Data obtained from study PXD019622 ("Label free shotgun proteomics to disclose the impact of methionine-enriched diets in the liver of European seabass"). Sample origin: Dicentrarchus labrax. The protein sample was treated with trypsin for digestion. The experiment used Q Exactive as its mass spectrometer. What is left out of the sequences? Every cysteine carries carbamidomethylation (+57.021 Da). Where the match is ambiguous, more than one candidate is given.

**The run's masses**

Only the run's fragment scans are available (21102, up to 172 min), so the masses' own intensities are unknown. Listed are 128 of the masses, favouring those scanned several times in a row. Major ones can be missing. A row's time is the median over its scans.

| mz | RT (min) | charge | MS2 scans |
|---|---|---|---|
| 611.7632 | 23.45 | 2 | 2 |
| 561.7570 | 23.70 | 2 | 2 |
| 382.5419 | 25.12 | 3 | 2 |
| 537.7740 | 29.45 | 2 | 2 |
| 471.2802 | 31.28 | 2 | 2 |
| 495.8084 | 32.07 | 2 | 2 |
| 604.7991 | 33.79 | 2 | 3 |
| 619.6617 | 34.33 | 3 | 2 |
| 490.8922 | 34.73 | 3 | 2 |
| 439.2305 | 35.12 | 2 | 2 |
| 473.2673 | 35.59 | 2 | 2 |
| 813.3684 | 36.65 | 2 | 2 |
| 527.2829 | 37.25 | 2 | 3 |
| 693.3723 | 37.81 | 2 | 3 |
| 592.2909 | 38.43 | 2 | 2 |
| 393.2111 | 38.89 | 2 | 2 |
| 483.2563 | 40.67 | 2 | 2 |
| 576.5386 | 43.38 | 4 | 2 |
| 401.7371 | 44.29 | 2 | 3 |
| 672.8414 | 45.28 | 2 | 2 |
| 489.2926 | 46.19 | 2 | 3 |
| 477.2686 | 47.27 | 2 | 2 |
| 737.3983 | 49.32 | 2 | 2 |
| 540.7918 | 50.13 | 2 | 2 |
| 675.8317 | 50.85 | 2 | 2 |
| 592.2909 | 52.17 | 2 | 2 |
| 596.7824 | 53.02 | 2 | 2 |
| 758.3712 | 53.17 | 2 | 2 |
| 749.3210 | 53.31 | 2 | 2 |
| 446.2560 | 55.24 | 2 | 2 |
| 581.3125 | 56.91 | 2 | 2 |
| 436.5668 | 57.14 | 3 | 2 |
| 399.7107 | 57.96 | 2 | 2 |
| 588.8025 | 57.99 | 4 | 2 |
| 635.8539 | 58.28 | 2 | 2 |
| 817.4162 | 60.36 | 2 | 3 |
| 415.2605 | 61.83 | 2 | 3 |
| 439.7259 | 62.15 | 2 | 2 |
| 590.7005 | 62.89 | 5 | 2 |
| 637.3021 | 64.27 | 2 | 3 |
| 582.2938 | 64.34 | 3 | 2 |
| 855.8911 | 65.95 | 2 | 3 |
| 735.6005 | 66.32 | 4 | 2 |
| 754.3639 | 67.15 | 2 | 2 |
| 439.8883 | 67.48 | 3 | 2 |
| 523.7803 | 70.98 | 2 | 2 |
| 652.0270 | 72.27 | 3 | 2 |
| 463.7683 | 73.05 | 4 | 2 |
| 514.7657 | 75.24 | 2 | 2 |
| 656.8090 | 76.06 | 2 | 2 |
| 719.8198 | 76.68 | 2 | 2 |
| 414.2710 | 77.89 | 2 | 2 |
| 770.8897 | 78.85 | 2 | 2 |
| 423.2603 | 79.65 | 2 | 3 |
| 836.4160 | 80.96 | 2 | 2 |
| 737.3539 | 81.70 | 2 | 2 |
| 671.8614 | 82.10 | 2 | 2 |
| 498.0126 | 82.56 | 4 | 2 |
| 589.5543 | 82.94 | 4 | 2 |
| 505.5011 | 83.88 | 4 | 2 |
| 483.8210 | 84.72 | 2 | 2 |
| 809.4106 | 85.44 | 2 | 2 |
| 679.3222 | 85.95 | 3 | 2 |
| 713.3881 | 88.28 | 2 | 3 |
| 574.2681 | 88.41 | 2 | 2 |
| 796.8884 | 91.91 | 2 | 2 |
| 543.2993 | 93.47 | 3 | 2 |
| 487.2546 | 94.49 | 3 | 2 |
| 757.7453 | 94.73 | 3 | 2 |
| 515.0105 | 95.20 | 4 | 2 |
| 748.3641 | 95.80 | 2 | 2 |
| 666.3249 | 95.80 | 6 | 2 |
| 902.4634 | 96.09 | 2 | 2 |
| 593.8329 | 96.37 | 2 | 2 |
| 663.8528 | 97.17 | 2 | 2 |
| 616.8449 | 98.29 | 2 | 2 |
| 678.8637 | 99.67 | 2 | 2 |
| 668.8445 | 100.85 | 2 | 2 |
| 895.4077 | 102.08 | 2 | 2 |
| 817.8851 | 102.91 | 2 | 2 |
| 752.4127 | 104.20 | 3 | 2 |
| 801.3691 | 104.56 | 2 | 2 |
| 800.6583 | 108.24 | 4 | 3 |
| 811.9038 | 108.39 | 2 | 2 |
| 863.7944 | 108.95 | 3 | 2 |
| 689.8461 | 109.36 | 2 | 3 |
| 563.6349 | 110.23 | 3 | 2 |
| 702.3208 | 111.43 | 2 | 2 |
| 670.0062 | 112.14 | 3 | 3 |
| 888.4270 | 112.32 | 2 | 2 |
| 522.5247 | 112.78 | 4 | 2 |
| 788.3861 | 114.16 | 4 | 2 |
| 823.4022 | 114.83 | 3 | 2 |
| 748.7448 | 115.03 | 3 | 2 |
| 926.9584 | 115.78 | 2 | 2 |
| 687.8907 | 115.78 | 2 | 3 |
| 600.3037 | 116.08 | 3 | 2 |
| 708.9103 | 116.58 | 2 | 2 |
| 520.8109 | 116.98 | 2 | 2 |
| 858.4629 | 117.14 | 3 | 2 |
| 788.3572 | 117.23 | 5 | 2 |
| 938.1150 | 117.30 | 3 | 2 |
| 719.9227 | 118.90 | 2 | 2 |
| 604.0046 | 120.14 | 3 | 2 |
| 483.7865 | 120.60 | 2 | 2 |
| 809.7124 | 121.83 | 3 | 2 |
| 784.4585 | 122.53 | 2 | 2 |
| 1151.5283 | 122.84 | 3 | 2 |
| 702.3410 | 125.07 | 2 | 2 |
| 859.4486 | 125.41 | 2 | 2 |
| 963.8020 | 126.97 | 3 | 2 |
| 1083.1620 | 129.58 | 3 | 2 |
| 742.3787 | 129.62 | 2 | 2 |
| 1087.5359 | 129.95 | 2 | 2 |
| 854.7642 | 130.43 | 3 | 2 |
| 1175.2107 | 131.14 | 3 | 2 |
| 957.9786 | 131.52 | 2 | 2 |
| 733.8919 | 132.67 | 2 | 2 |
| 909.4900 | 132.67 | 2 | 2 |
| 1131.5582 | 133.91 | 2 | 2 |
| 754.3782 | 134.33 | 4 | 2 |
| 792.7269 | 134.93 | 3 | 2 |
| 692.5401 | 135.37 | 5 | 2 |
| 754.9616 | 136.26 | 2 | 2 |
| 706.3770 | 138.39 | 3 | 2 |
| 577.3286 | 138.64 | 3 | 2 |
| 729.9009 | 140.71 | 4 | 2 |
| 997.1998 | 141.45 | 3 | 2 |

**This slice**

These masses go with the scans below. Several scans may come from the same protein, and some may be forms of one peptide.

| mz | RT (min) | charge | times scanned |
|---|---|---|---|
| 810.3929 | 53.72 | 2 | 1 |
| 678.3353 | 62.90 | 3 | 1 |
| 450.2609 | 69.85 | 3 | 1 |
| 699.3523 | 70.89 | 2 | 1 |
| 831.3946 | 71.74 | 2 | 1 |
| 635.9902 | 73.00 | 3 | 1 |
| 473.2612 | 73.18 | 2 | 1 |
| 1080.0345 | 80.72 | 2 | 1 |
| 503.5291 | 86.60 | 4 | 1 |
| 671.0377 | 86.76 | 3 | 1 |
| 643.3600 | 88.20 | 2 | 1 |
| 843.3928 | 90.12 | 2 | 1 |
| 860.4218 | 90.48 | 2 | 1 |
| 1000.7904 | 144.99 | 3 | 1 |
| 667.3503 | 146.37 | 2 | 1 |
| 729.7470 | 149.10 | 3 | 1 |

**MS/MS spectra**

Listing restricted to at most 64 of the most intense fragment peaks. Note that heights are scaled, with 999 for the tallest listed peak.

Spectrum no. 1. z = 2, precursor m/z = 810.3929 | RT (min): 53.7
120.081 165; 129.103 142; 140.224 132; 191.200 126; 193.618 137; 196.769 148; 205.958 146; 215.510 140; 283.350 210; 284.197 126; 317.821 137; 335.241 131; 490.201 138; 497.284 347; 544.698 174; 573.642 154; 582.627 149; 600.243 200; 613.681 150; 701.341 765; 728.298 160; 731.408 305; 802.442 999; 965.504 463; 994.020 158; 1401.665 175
Fragment ions: 120.08: Imm-F; 600.24: int(PSDHY); 701.34: y12++; 731.41: y6; 802.44: y7; 965.50: y8; 1401.67: y12
Candidate peptides:
* AFPSDHYAVESQIR | 0.90

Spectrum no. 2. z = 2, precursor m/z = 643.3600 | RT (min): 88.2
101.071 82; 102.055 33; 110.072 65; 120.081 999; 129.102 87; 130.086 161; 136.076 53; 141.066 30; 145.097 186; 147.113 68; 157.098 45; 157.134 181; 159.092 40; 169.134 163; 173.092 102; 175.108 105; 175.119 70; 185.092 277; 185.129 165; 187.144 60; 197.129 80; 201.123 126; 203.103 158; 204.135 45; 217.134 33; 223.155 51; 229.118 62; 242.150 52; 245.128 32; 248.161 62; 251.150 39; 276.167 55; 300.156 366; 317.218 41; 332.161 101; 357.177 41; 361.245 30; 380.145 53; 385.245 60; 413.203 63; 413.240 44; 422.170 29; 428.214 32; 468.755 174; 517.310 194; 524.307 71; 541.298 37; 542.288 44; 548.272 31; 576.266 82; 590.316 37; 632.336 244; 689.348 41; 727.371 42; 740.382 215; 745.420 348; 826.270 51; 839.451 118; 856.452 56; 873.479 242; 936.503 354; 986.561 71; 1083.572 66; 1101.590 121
Fragment ions: 101.07: Imm-Q; 157.13: a2; 175.12: y1; 185.13: b2; 276.17: y2; 300.16: b3; 357.18: int(DLQ); 385.25: a4; 413.24: b4; 428.21: int(ADLQ); 517.31: y4; 541.30: b5; 542.29: y9-H2O++; 632.34: y5; 745.42: y6; 856.45: y7-NH3; 873.48: y7; 986.56: y8; 1083.57: y9-H2O; 1101.59: y9
Candidate peptides:
* LADLQIDQLTR | 0.99
Probably mixed in: TTFPVSEYLTK/2 at m/z 643.34, with 147.11: y1; 203.10: b2; 248.16: y2; 361.25: y3; 524.31: y4; 740.38: y6; 839.45: y7; 936.50: y8

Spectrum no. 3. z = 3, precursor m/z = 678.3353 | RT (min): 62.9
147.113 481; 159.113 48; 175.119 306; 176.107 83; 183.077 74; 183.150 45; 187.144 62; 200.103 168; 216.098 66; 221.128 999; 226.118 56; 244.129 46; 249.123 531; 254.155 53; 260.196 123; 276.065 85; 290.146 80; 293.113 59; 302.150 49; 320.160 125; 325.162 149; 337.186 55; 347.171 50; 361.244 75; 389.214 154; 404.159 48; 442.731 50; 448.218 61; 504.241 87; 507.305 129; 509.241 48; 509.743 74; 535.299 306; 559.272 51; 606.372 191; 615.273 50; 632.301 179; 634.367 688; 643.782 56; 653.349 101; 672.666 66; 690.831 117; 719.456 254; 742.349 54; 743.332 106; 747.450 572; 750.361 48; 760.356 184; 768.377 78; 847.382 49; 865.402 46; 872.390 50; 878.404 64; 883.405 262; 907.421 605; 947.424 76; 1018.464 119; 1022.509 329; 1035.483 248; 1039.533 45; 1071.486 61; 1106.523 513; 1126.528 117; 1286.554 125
Fragment ions: 147.11: y1; 260.20: y2; 325.16: b3; 361.24: y3; 404.16: int(CDK); 507.31: a5; 535.30: b5; 606.37: a6; 634.37: b6; 643.78: y10++; 653.35: y5; 672.67: parent-NH3+++; 690.83: b12++; 719.46: a7; 747.45: b7; 750.36: y6-H2O; 768.38: y6; 878.40: b15-H2O++; 883.41: y7; 1022.51: b9; 1126.53: y9; 1286.55: y10
Candidate peptides:
* (pyro)-QGRPIVICDKDDYETIK | 0.99
Probably mixed in: TFAQFQQDVDR/2 at m/z 677.82, with 175.12: y1; 249.12: b2; 290.15: y2; 320.16: b3; 389.21: y3; 448.22: b4; 504.24: y4; 632.30: y5; 760.36: y6; 907.42: y7; 1035.48: y8; 1106.52: y9

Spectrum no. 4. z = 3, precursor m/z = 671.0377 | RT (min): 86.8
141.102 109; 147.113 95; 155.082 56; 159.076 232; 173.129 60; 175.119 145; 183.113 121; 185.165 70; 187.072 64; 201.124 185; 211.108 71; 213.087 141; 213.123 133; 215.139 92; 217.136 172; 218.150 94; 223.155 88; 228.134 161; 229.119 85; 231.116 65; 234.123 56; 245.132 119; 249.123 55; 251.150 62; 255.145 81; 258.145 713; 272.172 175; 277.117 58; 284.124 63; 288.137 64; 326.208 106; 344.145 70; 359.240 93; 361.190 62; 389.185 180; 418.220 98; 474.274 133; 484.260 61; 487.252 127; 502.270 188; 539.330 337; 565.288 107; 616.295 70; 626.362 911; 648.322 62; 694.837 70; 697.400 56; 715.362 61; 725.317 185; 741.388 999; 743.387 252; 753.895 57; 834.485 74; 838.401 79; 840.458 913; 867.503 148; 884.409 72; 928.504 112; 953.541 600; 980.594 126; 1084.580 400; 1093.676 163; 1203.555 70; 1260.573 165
Fragment ions: 147.11: y1; 211.11: b2-NH3; 228.13: b2; 867.50: y8; 980.59: y9; 1093.68: y10
Candidate peptides:
* INFDNNTVILGGLKDHIK | 0.90

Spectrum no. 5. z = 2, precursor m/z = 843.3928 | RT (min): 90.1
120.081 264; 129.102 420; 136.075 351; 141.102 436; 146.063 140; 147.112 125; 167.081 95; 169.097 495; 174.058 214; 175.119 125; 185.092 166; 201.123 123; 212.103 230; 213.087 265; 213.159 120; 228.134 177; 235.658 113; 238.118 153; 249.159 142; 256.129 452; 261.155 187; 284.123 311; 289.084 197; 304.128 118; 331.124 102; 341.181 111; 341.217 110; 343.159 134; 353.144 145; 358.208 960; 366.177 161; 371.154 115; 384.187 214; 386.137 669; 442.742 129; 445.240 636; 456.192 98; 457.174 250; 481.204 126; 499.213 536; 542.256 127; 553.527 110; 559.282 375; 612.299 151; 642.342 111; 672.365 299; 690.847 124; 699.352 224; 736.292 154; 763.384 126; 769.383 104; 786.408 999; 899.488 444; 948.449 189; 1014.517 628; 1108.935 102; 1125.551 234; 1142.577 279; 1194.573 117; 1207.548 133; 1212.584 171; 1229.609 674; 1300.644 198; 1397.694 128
Fragment ions: 129.10: y1-H2O; 141.10: int(PA-CO); 146.06: a1; 147.11: y1; 167.08: int(SP-H2O); 169.10: int(PA); 174.06: b1; 185.09: int(SP); 212.10: int(PN); 213.09: int(DP); 228.13: int(IN); 238.12: int(PAS-H2O); 256.13: int(PAS); 261.16: y2; 284.12: int(DPA); 289.08: b2; 331.12: int(SQD); 341.18: y3-NH3; 341.22: int(INL); 343.16: int(DIN); 358.21: y3; 371.15: int(DPAS); 384.19: int(PASQ); 386.14: b3; 445.24: y4; 457.17: b4; 499.21: int(PASQD); 542.26: y5-NH3; 559.28: y5; 612.30: int(PASQDI); 672.37: y6; 699.35: y13++; 769.38: y7-NH3; 786.41: y7; 899.49: y8; 1014.52: y9; 1125.55: y10-NH3; 1142.58: y10; 1212.58: y11-NH3; 1229.61: y11; 1300.64: y12; 1397.69: y13
Candidate peptides:
* (ac)-MDPASQDINLNSPNK | 0.99

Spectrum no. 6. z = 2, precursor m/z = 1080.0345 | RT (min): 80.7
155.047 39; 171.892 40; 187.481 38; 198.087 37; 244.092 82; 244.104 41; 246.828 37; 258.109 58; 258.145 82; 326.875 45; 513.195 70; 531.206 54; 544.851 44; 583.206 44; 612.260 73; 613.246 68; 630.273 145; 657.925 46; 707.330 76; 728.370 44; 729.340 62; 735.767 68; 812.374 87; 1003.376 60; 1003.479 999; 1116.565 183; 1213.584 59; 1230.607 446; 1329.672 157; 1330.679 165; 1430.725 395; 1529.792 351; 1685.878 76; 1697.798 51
Fragment ions: 244.09: b2; 258.11: int(QE); 258.15: int(TGV); 513.20: b5-H2O; 531.21: b5; 612.26: b6-H2O; 613.25: b6-NH3; 630.27: b6; 707.33: y7; 729.34: b7; 812.37: b8-H2O; 1003.48: y10; 1116.57: y11; 1213.58: y12-NH3; 1230.61: y12; 1329.67: y13; 1330.68: y13 13C; 1430.73: y14; 1529.79: y15; 1685.88: y17
Candidate peptides:
* DQETGVVTVNLPQAGSTSAER | 0.99

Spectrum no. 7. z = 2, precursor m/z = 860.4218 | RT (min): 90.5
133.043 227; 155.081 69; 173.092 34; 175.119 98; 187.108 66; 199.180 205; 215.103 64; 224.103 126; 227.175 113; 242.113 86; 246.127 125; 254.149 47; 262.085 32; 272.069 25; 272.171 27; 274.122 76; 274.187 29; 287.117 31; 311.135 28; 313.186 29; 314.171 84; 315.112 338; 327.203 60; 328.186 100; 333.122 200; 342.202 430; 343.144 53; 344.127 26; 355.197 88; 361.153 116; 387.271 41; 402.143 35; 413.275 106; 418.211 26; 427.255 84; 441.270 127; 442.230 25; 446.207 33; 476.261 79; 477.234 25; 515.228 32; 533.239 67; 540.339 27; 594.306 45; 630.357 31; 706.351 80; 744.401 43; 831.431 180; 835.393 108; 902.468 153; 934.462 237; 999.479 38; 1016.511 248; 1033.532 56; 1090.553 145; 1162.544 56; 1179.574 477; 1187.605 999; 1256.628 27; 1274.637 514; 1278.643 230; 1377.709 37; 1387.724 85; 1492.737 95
Fragment ions: 133.04: Imm-C(cam); 155.08: b2-H2O; 173.09: b2; 175.12: y1; 224.10: int(SPG-H2O); 242.11: int(SPG); 246.13: int(CI-CO); 254.15: int(PGV); 262.09: int(TC); 272.17: y2; 274.12: int(CI); 315.11: b3-H2O; 328.19: int(VVE); 333.12: b3; 343.14: int(CIS-H2O); 355.20: int(ISPG); 361.15: int(CIS); 418.21: a4; 446.21: b4; 476.26: y4; 515.23: b5-H2O; 533.24: b5; 594.31: y11++; 706.35: y6; 835.39: y7; 934.46: y8; 1016.51: y9-NH3; 1033.53: y9; 1090.55: y10; 1187.61: y11; 1256.63: y12-H2O; 1274.64: y12; 1387.72: y13
Candidate peptides:
* ATCISPGVVETEFGPR | 0.99

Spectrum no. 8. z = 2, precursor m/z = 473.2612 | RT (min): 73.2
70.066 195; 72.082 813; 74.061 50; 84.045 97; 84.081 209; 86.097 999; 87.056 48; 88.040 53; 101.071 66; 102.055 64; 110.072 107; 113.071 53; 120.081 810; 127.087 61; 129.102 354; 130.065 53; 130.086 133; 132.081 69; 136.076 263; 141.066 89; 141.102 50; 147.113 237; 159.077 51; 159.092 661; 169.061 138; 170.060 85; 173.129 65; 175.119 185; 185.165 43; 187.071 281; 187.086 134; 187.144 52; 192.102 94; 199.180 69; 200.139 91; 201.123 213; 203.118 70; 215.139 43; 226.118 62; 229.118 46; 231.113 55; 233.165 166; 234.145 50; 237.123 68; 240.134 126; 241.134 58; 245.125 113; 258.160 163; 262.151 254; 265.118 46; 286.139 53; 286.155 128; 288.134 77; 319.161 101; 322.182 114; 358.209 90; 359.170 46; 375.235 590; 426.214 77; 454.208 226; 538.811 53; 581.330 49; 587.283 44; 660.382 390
Fragment ions: 72.08: Imm-V; 84.05: Imm-E-H2O; 86.10: Imm-L/I; 102.06: a1; 159.08: a2; 159.09: Imm-W; 169.06: b2-H2O; 173.13: int(IS-CO); 175.12: y1; 187.07: b2; 201.12: int(IS); 245.13: y2-NH3; 258.16: int(VW-CO); 262.15: y2; 286.14: b3; 286.16: int(VW); 322.18: y5-NH3++; 358.21: y3-NH3; 375.24: y3; 454.21: b4-H2O; 660.38: y5
Candidate peptides:
* EGVWVISR | 0.70

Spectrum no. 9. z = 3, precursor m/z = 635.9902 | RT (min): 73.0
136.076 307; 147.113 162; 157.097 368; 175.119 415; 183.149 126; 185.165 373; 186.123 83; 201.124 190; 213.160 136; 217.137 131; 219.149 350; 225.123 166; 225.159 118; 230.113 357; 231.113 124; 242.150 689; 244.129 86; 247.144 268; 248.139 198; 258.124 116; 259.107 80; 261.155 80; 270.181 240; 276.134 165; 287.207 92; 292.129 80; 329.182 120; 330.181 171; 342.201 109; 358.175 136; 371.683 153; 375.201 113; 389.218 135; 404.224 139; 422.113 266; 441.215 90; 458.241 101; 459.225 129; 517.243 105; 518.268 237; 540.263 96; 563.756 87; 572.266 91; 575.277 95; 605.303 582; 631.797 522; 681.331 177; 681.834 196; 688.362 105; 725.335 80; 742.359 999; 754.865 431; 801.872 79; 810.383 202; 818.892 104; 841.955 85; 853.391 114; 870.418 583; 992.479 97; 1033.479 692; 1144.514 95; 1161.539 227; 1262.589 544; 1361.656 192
Fragment ions: 136.08: Imm-Y; 157.10: b2; 175.12: y1; 185.17: int(VI-CO); 201.12: int(VT); 213.16: int(VI); 219.15: int(FV-CO); 230.11: int(TQ); 242.15: int(IQ); 247.14: int(FV); 248.14: int(QF-CO); 270.18: b3; 276.13: int(QF); 292.13: int(QY); 329.18: int(VTQ); 371.68: y6++; 375.20: int(QFV); 389.22: int(IQF); 404.22: y3; 517.24: y8++; 518.27: y4; 572.27: y9-H2O++; 605.30: y5; 631.80: y10++; 681.33: y11++; 681.83: y11++ 13C; 725.34: y6-NH3; 742.36: y6; 754.87: y12++; 810.38: y13-NH3++; 818.89: y13++; 853.39: y7-NH3; 870.42: y7; 1033.48: y8; 1144.51: y9-NH3; 1161.54: y9; 1262.59: y10; 1361.66: y11
Candidate peptides:
* GVIQFVTQYQHSNTQR | 0.99

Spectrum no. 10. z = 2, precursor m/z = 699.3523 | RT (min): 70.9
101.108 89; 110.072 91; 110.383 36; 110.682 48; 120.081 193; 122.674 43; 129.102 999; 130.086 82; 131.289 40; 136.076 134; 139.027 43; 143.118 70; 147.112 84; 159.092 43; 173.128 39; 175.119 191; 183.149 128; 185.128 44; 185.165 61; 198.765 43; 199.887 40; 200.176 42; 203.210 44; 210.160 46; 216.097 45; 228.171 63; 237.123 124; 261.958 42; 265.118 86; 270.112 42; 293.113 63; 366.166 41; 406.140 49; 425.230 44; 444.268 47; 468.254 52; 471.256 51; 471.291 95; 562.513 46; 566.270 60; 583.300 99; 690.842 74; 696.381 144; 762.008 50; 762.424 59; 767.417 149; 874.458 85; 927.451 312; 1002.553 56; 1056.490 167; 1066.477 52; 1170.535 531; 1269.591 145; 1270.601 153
Fragment ions: 101.11: a1; 120.08: Imm-F; 175.12: y1; 185.13: int(AL); 200.18: a2; 210.16: b2-H2O; 228.17: b2; 471.26: b4; 566.27: y4-NH3; 583.30: y4; 690.84: parent-NH3++; 696.38: y5; 767.42: y6; 927.45: y7; 1056.49: y8; 1170.54: y9
Candidate peptides:
* KVNECALNFFR | 0.99

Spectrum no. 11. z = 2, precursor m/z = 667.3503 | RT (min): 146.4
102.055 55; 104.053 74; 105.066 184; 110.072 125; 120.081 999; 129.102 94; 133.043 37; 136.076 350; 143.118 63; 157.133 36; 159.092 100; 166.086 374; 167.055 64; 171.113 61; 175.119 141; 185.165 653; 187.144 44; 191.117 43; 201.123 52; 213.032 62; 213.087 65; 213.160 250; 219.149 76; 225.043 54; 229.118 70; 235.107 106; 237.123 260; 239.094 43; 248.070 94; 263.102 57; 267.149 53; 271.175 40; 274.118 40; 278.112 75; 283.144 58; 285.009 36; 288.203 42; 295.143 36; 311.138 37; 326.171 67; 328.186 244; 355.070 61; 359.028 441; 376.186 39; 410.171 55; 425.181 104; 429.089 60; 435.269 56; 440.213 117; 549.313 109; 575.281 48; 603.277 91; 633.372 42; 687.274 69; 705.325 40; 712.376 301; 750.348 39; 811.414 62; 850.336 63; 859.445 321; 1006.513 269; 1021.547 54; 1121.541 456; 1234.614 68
Fragment ions: 120.08: Imm-F; 136.08: Imm-Y; 175.12: y1; 185.17: a2; 201.12: int(LD-CO); 213.16: b2; 229.12: int(LD); 235.11: int(DF-CO); 263.10: int(DF); 267.15: int(FF-CO); 271.18: y2-NH3; 278.11: int(YN); 283.14: int(FY-CO); 288.20: y2; 295.14: int(FF); 311.14: int(FY); 328.19: b3; 376.19: int(LDF); 410.17: int(DFF); 425.18: int(FYN); 435.27: y3; 549.31: y4; 712.38: y5; 859.45: y6; 1006.51: y7; 1121.54: y8; 1234.61: y9
Candidate peptides:
* VLDFFYNFLR | 0.99

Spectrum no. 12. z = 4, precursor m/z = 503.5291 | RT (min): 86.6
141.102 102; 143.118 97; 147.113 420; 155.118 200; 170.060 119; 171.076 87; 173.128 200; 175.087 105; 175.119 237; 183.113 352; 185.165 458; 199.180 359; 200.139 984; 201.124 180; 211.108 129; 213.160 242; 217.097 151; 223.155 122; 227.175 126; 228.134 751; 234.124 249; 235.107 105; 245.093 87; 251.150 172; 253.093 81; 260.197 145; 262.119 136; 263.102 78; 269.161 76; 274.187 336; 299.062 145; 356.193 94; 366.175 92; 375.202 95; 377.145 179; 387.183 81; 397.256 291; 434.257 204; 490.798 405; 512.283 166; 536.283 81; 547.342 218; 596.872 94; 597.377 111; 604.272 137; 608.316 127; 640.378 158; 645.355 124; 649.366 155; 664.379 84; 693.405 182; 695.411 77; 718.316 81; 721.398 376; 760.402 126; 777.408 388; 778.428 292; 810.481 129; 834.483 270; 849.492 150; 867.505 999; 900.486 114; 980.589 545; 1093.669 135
Same neutral mass as scan 4, at another charge and at about the same time. The peaks in common include that scan's b2, y1, y8, y9 and y10.
Fragment ions: 147.11: y1; 173.13: int(TV-CO); 183.11: int(TV-H2O); 185.17: int(VI-CO); 199.18: int(IL-CO); 200.14: a2; 201.12: int(TV); 211.11: b2-NH3; 213.16: int(VI); 223.16: int(HI-CO); 227.18: int(IL); 228.13: b2; 234.12: int(NF-CO); 235.11: int(FD-CO); 251.15: int(HI); 253.09: int(DH); 260.20: y2; 262.12: int(NF); 263.10: int(FD); 366.18: int(DHI); 375.20: b3; 377.15: int(NFD); 397.26: y3; 434.26: y8++; 490.80: y9++; 512.28: y4; 547.34: y10++; 596.87: y11++; 597.38: y11++ 13C; 604.27: b5; 640.38: y5; 695.41: y13-H2O++; 718.32: b6; 810.48: y7; 849.49: y8-H2O; 867.51: y8; 980.59: y9; 1093.67: y10
Candidate peptides:
* INFDNNTVILGGLKDHIK | 0.99

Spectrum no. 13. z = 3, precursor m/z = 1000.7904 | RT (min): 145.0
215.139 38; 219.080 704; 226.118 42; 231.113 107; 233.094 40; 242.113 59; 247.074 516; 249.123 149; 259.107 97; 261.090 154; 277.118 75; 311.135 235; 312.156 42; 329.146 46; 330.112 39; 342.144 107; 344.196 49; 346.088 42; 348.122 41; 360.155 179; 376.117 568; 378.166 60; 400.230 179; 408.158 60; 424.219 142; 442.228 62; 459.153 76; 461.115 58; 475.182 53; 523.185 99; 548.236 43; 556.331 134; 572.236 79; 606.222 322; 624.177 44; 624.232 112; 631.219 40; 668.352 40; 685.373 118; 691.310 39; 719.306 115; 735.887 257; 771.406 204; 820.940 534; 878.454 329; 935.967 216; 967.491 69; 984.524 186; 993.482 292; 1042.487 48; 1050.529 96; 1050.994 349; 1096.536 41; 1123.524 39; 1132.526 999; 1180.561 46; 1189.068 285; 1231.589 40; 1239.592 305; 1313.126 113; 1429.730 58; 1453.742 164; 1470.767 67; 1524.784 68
Fragment ions: 215.14: int(TI); 219.08: a2; 226.12: int(PQ); 231.11: int(FT-H2O); 233.09: int(ME-CO); 247.07: b2; 249.12: int(FT); 259.11: int(EF-H2O); 261.09: int(ME); 277.12: int(EF); 346.09: int(DDD); 348.12: a3; 360.16: int(EFT-H2O); 376.12: b3; 378.17: int(EFT); 400.23: y3; 408.16: int(MEF); 461.12: int(DDDD); 523.19: b4; 556.33: y4; 606.22: b5-H2O; 624.23: b5; 668.35: y5-NH3; 685.37: y5; 719.31: b6-H2O; 735.89: y12++; 771.41: y13++; 820.94: y14++; 878.45: y15++; 935.97: y16++; 967.49: y8-NH3; 984.52: y8; 993.48: y17++; 1042.49: y18-NH3++; 1050.99: y18++; 1096.54: y9-NH3; 1123.52: y19-H2O++; 1132.53: y19++; 1180.56: y20-NH3++; 1189.07: y20++; 1239.59: y21++; 1313.13: y22++; 1453.74: y12-NH3; 1470.77: y12; 1524.78: y13-NH3
Candidate peptides:
* DMEFTIYDDDDVAPFLEGLEERPQR | 0.99

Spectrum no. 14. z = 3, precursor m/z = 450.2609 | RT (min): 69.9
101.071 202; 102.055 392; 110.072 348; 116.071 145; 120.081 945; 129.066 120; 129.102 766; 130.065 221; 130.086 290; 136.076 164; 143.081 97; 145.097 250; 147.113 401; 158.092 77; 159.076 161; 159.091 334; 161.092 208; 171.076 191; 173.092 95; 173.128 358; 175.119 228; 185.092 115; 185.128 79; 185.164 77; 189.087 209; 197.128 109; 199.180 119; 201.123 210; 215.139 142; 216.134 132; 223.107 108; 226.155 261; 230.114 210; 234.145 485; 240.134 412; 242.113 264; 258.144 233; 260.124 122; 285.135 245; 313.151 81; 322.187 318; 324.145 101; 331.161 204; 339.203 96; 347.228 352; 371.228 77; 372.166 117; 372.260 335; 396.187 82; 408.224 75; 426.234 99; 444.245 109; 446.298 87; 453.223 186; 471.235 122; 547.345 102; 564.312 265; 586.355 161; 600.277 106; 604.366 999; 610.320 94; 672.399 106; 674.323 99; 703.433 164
Fragment ions: 129.10: y1-H2O; 130.09: y1-NH3; 147.11: y1; 161.09: a2; 171.08: b2-H2O; 189.09: b2; 215.14: y4-NH3++; 216.13: y2-H2O; 230.11: int(SAA); 234.15: y2; 240.13: int(TVG-H2O); 242.11: b3-H2O; 258.14: int(TVG); 260.12: b3; 313.15: b4-H2O; 331.16: b4; 347.23: y3; 371.23: int(GTVI); 426.23: b5-H2O; 444.25: b5; 446.30: y4; 547.35: y5; 586.36: y6-H2O; 604.37: y6; 703.43: y7
Candidate peptides:
* TSAALTTVGTVISK | 0.99

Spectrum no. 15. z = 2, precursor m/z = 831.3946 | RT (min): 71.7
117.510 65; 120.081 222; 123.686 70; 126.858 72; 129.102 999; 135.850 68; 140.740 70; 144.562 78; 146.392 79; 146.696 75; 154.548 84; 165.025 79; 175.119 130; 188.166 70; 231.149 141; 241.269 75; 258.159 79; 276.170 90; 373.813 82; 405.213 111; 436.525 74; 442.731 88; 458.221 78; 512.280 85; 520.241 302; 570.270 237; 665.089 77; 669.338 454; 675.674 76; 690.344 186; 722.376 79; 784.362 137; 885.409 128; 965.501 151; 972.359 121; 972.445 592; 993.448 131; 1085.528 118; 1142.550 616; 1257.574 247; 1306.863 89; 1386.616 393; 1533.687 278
Fragment ions: 120.08: Imm-F; 175.12: y1; 258.16: b2-H2O; 276.17: b2; 405.21: b3; 520.24: b4; 570.27: y4; 669.34: y5; 690.34: b6; 784.36: y6; 885.41: y7; 972.45: y8; 993.45: b9; 1085.53: y9; 1142.55: y10; 1257.57: y11; 1386.62: y12; 1533.69: y13
Candidate peptides:
* KFEDGLSTDVYTMR | 0.99

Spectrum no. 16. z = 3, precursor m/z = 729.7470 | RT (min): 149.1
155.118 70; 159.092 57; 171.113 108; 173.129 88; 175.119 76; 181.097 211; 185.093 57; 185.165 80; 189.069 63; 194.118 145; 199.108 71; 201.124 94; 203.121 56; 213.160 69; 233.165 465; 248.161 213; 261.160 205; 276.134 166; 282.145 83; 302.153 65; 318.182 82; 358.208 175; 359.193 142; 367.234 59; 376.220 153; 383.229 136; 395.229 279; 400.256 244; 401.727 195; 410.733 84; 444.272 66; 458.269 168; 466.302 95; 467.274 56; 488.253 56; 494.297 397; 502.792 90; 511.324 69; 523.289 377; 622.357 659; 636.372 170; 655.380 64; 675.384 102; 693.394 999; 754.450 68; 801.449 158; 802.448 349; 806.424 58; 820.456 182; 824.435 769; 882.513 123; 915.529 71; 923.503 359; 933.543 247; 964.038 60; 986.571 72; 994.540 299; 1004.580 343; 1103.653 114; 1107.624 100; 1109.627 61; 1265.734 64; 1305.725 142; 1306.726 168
Fragment ions: 171.11: int(AV); 173.13: int(SL-CO); 181.10: int(PT-H2O); 185.09: int(PS); 185.17: int(LV-CO); 189.07: int(MG); 199.11: int(PT); 201.12: int(SL); 213.16: int(LV); 233.17: a2; 248.16: y2; 261.16: b2; 276.13: int(FQ); 282.15: int(PPS); 302.15: int(AVM); 318.18: int(GLF); 358.21: y3-H2O; 359.19: y3-NH3; 376.22: y3; 383.23: int(PTLA); 395.23: int(PPSL); 494.30: int(PPSLV); 523.29: y4; 622.36: int(PPSLVQ); 636.37: y5; 655.38: b6; 675.38: y6-H2O; 693.39: y6; 754.45: b7; 806.42: y7-H2O; 824.44: y7; 882.51: b8; 923.50: y8; 964.04: y18++; 994.54: y9; 1107.62: y10; 1305.73: y12; 1306.73: y12 13C
Candidate peptides:
* LFPPSLVQPTLAVMGLFQTK | 0.99

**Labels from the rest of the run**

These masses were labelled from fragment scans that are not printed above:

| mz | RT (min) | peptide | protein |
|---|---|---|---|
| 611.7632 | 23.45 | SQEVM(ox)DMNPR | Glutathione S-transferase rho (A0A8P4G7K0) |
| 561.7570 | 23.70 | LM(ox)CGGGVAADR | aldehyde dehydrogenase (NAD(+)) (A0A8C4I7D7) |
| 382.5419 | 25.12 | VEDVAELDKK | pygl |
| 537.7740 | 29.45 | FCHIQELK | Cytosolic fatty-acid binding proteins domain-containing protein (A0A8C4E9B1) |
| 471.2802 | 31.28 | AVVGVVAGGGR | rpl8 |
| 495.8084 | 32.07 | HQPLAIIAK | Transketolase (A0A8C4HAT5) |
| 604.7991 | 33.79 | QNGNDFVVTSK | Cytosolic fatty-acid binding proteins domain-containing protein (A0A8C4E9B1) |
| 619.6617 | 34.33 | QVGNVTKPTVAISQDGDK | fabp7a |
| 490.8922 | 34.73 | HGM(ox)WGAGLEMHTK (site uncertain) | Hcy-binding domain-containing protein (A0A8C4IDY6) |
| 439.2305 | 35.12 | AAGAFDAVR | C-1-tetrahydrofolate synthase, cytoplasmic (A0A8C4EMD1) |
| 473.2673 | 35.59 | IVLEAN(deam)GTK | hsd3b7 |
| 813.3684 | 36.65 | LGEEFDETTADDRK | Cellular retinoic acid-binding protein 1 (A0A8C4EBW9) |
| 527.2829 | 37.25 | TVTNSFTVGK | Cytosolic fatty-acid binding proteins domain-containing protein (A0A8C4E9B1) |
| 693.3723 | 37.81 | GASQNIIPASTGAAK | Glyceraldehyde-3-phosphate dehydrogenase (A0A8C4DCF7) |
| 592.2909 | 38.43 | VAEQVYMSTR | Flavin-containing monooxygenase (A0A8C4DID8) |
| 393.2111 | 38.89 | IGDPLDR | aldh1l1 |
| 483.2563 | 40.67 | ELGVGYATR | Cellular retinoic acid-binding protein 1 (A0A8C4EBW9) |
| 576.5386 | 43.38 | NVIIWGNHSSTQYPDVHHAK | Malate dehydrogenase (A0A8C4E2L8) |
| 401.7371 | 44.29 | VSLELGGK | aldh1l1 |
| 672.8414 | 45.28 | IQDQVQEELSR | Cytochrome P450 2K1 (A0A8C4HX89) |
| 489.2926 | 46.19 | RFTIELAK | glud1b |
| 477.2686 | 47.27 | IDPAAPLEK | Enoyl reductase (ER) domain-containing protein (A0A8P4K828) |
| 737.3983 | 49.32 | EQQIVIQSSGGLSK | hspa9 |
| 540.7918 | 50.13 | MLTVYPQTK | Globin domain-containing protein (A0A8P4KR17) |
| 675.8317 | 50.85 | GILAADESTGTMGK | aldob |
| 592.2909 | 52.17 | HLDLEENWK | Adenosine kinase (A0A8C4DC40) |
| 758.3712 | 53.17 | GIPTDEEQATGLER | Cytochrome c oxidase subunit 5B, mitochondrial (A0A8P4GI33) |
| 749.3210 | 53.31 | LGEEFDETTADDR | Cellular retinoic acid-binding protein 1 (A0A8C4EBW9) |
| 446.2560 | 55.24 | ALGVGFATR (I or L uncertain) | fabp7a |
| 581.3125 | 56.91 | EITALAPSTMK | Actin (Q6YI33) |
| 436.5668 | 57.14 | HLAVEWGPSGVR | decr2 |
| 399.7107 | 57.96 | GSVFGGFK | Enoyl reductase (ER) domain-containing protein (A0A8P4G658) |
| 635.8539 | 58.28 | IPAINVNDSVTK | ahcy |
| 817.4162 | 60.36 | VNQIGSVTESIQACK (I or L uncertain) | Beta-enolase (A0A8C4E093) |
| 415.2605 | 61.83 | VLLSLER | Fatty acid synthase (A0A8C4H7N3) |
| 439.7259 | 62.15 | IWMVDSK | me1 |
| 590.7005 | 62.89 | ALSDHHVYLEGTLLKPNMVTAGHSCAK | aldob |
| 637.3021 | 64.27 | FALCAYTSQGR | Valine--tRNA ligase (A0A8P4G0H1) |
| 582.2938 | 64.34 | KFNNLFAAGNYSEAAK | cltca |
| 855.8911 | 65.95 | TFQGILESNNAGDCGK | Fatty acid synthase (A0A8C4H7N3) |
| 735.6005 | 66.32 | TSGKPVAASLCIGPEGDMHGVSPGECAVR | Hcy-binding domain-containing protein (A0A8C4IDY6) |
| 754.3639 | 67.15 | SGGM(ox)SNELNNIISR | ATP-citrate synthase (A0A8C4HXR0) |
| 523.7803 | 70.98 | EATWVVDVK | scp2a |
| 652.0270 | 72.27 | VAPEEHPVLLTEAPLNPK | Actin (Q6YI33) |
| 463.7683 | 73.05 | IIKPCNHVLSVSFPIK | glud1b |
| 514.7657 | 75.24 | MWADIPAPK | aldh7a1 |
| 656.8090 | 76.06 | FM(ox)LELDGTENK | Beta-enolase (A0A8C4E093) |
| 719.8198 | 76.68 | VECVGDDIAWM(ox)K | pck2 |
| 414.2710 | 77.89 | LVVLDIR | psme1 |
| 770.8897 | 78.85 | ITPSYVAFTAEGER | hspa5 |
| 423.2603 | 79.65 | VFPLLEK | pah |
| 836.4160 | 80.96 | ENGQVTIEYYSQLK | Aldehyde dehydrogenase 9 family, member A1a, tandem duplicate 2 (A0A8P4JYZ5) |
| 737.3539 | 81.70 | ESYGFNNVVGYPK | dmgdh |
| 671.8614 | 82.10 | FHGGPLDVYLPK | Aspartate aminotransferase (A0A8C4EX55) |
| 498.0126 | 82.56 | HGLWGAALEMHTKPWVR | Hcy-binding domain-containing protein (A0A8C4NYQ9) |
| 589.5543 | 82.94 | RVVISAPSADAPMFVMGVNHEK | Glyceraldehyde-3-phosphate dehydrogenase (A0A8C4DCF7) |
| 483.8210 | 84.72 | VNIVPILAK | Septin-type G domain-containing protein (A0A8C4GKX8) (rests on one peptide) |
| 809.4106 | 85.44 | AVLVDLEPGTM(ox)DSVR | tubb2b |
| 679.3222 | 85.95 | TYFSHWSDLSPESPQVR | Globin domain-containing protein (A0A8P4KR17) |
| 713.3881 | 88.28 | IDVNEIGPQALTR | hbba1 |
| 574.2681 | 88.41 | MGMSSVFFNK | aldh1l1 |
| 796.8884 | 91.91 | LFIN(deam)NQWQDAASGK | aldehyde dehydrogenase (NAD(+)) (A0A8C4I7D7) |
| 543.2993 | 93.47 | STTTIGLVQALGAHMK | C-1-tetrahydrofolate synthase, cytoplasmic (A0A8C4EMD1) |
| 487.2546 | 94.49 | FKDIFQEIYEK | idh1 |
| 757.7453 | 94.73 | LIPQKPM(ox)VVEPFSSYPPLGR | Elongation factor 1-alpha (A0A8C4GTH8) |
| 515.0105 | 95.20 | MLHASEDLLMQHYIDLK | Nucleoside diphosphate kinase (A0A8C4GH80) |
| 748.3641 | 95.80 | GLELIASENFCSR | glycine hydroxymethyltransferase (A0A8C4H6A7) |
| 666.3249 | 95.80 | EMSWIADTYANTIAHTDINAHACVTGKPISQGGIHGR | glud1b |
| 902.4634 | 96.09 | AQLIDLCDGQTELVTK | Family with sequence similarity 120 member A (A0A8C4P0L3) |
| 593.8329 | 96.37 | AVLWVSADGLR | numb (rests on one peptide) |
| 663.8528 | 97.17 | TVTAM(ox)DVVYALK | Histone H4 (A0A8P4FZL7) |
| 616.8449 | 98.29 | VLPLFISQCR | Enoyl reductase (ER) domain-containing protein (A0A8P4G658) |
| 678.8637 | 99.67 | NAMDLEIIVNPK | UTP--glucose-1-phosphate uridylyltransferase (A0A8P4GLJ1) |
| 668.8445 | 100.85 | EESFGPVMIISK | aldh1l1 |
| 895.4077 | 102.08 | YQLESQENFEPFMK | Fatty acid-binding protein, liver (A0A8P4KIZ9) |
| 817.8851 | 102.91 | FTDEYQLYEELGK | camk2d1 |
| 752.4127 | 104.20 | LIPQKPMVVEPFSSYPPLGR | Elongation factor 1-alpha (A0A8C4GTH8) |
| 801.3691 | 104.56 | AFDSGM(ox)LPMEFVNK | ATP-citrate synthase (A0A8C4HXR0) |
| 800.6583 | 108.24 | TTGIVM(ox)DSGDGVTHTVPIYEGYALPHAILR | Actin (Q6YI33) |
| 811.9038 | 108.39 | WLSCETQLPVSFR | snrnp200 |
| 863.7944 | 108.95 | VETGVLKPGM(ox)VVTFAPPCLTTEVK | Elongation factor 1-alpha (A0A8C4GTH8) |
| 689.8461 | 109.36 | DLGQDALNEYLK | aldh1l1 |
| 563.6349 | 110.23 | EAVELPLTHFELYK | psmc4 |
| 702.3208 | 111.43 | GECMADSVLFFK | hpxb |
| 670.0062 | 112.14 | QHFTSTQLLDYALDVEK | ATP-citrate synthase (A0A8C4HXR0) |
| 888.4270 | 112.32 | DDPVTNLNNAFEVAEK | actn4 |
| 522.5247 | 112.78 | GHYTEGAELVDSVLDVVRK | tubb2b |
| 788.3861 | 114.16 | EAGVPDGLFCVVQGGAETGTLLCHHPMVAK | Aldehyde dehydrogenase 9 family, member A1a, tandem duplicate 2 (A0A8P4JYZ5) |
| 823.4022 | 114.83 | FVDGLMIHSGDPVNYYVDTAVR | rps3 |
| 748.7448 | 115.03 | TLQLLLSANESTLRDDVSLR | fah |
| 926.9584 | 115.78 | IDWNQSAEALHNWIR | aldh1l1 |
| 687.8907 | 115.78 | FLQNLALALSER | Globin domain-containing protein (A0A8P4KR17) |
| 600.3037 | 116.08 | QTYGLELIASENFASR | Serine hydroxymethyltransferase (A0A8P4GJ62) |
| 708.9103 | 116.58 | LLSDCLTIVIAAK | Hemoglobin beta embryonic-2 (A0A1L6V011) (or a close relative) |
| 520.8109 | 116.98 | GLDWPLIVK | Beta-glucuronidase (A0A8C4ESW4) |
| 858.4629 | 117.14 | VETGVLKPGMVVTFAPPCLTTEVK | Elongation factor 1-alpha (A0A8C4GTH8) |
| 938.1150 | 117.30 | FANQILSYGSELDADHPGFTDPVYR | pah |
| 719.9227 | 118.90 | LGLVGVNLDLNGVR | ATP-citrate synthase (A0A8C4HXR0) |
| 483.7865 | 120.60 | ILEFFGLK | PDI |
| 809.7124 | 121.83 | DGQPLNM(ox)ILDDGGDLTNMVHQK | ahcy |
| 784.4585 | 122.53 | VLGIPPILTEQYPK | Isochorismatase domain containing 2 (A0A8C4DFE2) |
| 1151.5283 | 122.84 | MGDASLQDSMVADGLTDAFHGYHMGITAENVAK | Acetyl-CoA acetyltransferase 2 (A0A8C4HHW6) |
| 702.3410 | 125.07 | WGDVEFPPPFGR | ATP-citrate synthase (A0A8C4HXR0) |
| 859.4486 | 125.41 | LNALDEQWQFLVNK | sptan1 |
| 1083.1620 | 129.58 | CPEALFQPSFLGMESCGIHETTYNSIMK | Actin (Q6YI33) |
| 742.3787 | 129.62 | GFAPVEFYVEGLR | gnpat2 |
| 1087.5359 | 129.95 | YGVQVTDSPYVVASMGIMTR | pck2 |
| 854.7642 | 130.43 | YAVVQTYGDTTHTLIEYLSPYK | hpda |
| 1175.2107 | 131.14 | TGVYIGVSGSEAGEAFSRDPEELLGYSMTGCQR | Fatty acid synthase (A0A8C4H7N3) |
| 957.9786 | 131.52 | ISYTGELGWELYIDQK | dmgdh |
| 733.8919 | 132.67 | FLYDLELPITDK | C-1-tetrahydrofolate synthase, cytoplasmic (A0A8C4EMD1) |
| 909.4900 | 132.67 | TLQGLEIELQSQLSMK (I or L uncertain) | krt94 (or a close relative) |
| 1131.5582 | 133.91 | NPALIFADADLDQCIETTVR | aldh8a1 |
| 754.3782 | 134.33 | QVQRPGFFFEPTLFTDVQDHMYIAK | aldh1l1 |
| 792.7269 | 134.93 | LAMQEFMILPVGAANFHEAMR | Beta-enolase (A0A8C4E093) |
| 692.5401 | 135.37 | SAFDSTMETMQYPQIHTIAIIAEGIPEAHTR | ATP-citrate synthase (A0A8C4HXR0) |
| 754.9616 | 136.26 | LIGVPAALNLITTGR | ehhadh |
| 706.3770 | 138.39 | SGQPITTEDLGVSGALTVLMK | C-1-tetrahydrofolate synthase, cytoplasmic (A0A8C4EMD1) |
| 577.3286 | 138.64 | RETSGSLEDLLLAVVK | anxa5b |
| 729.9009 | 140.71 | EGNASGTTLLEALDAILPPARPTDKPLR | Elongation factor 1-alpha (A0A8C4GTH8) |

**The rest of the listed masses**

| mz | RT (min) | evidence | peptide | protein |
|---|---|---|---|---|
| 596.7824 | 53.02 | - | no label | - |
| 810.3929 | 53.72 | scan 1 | AFPSDHYAVESQIR | KYNU |
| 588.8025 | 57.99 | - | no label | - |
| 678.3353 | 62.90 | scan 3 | (pyro)-QGRPIVICDKDDYETIK | glutamine--fructose-6-phosphate transaminase (isomerizing) (A0A8P4K3S6) |
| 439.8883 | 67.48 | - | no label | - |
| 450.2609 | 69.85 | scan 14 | TSAALTTVGTVISK | tpd52l2b |
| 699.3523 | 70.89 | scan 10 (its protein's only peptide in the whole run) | KVNECALNFFR | ndufa8 (rests on one peptide) |
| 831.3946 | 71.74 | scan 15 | KFEDGLSTDVYTMR | Complement C3 (A0A8C4HN87) |
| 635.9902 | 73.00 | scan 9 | GVIQFVTQYQHSNTQR | sec23b |
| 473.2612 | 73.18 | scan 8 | EGVWVISR (uncertain) | Flavin-containing monooxygenase (A0A8P4G5U3), if the peptide is right |
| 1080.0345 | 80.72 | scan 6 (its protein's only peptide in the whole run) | DQETGVVTVNLPQAGSTSAER | cfi (rests on one peptide) |
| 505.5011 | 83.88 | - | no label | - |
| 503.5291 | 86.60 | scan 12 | INFDNNTVILGGLKDHIK | glutamine--fructose-6-phosphate transaminase (isomerizing) (A0A8P4K3S6) |
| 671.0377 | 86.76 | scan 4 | INFDNNTVILGGLKDHIK | glutamine--fructose-6-phosphate transaminase (isomerizing) (A0A8P4K3S6) |
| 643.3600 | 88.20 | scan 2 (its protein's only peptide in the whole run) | LADLQIDQLTR | Prefoldin subunit 1 (A0A8P4GKA9) (rests on one peptide) |
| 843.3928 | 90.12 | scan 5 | (ac)-MDPASQDINLNSPNK | tpd52l2b |
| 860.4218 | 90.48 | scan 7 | ATCISPGVVETEFGPR | Dehydrogenase/reductase SDR family member 11 (A0A8C4IE19) |
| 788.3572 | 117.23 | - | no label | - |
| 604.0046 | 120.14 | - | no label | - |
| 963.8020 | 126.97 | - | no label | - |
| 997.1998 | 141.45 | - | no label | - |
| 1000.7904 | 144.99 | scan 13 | DMEFTIYDDDDVAPFLEGLEERPQR | psma1 |
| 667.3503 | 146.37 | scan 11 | VLDFFYNFLR | unspecific monooxygenase (A0A8C4GY36) |
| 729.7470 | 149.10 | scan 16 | LFPPSLVQPTLAVMGLFQTK | Flavin-containing monooxygenase (A0A8P4G5U3) |

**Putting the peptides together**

- Scans 3, 4 and 12: 2 peptides of glutamine--fructose-6-phosphate transaminase (isomerizing) (A0A8P4K3S6). These scans cover residues 368-385 and 637-653 of its 705 residues.
- Scans 5 and 14: 2 peptides of Tpd52 like 2b (tpd52l2b, A0A8C4DNJ7). These scans cover residues 1-15 and 124-137 of its 211 residues.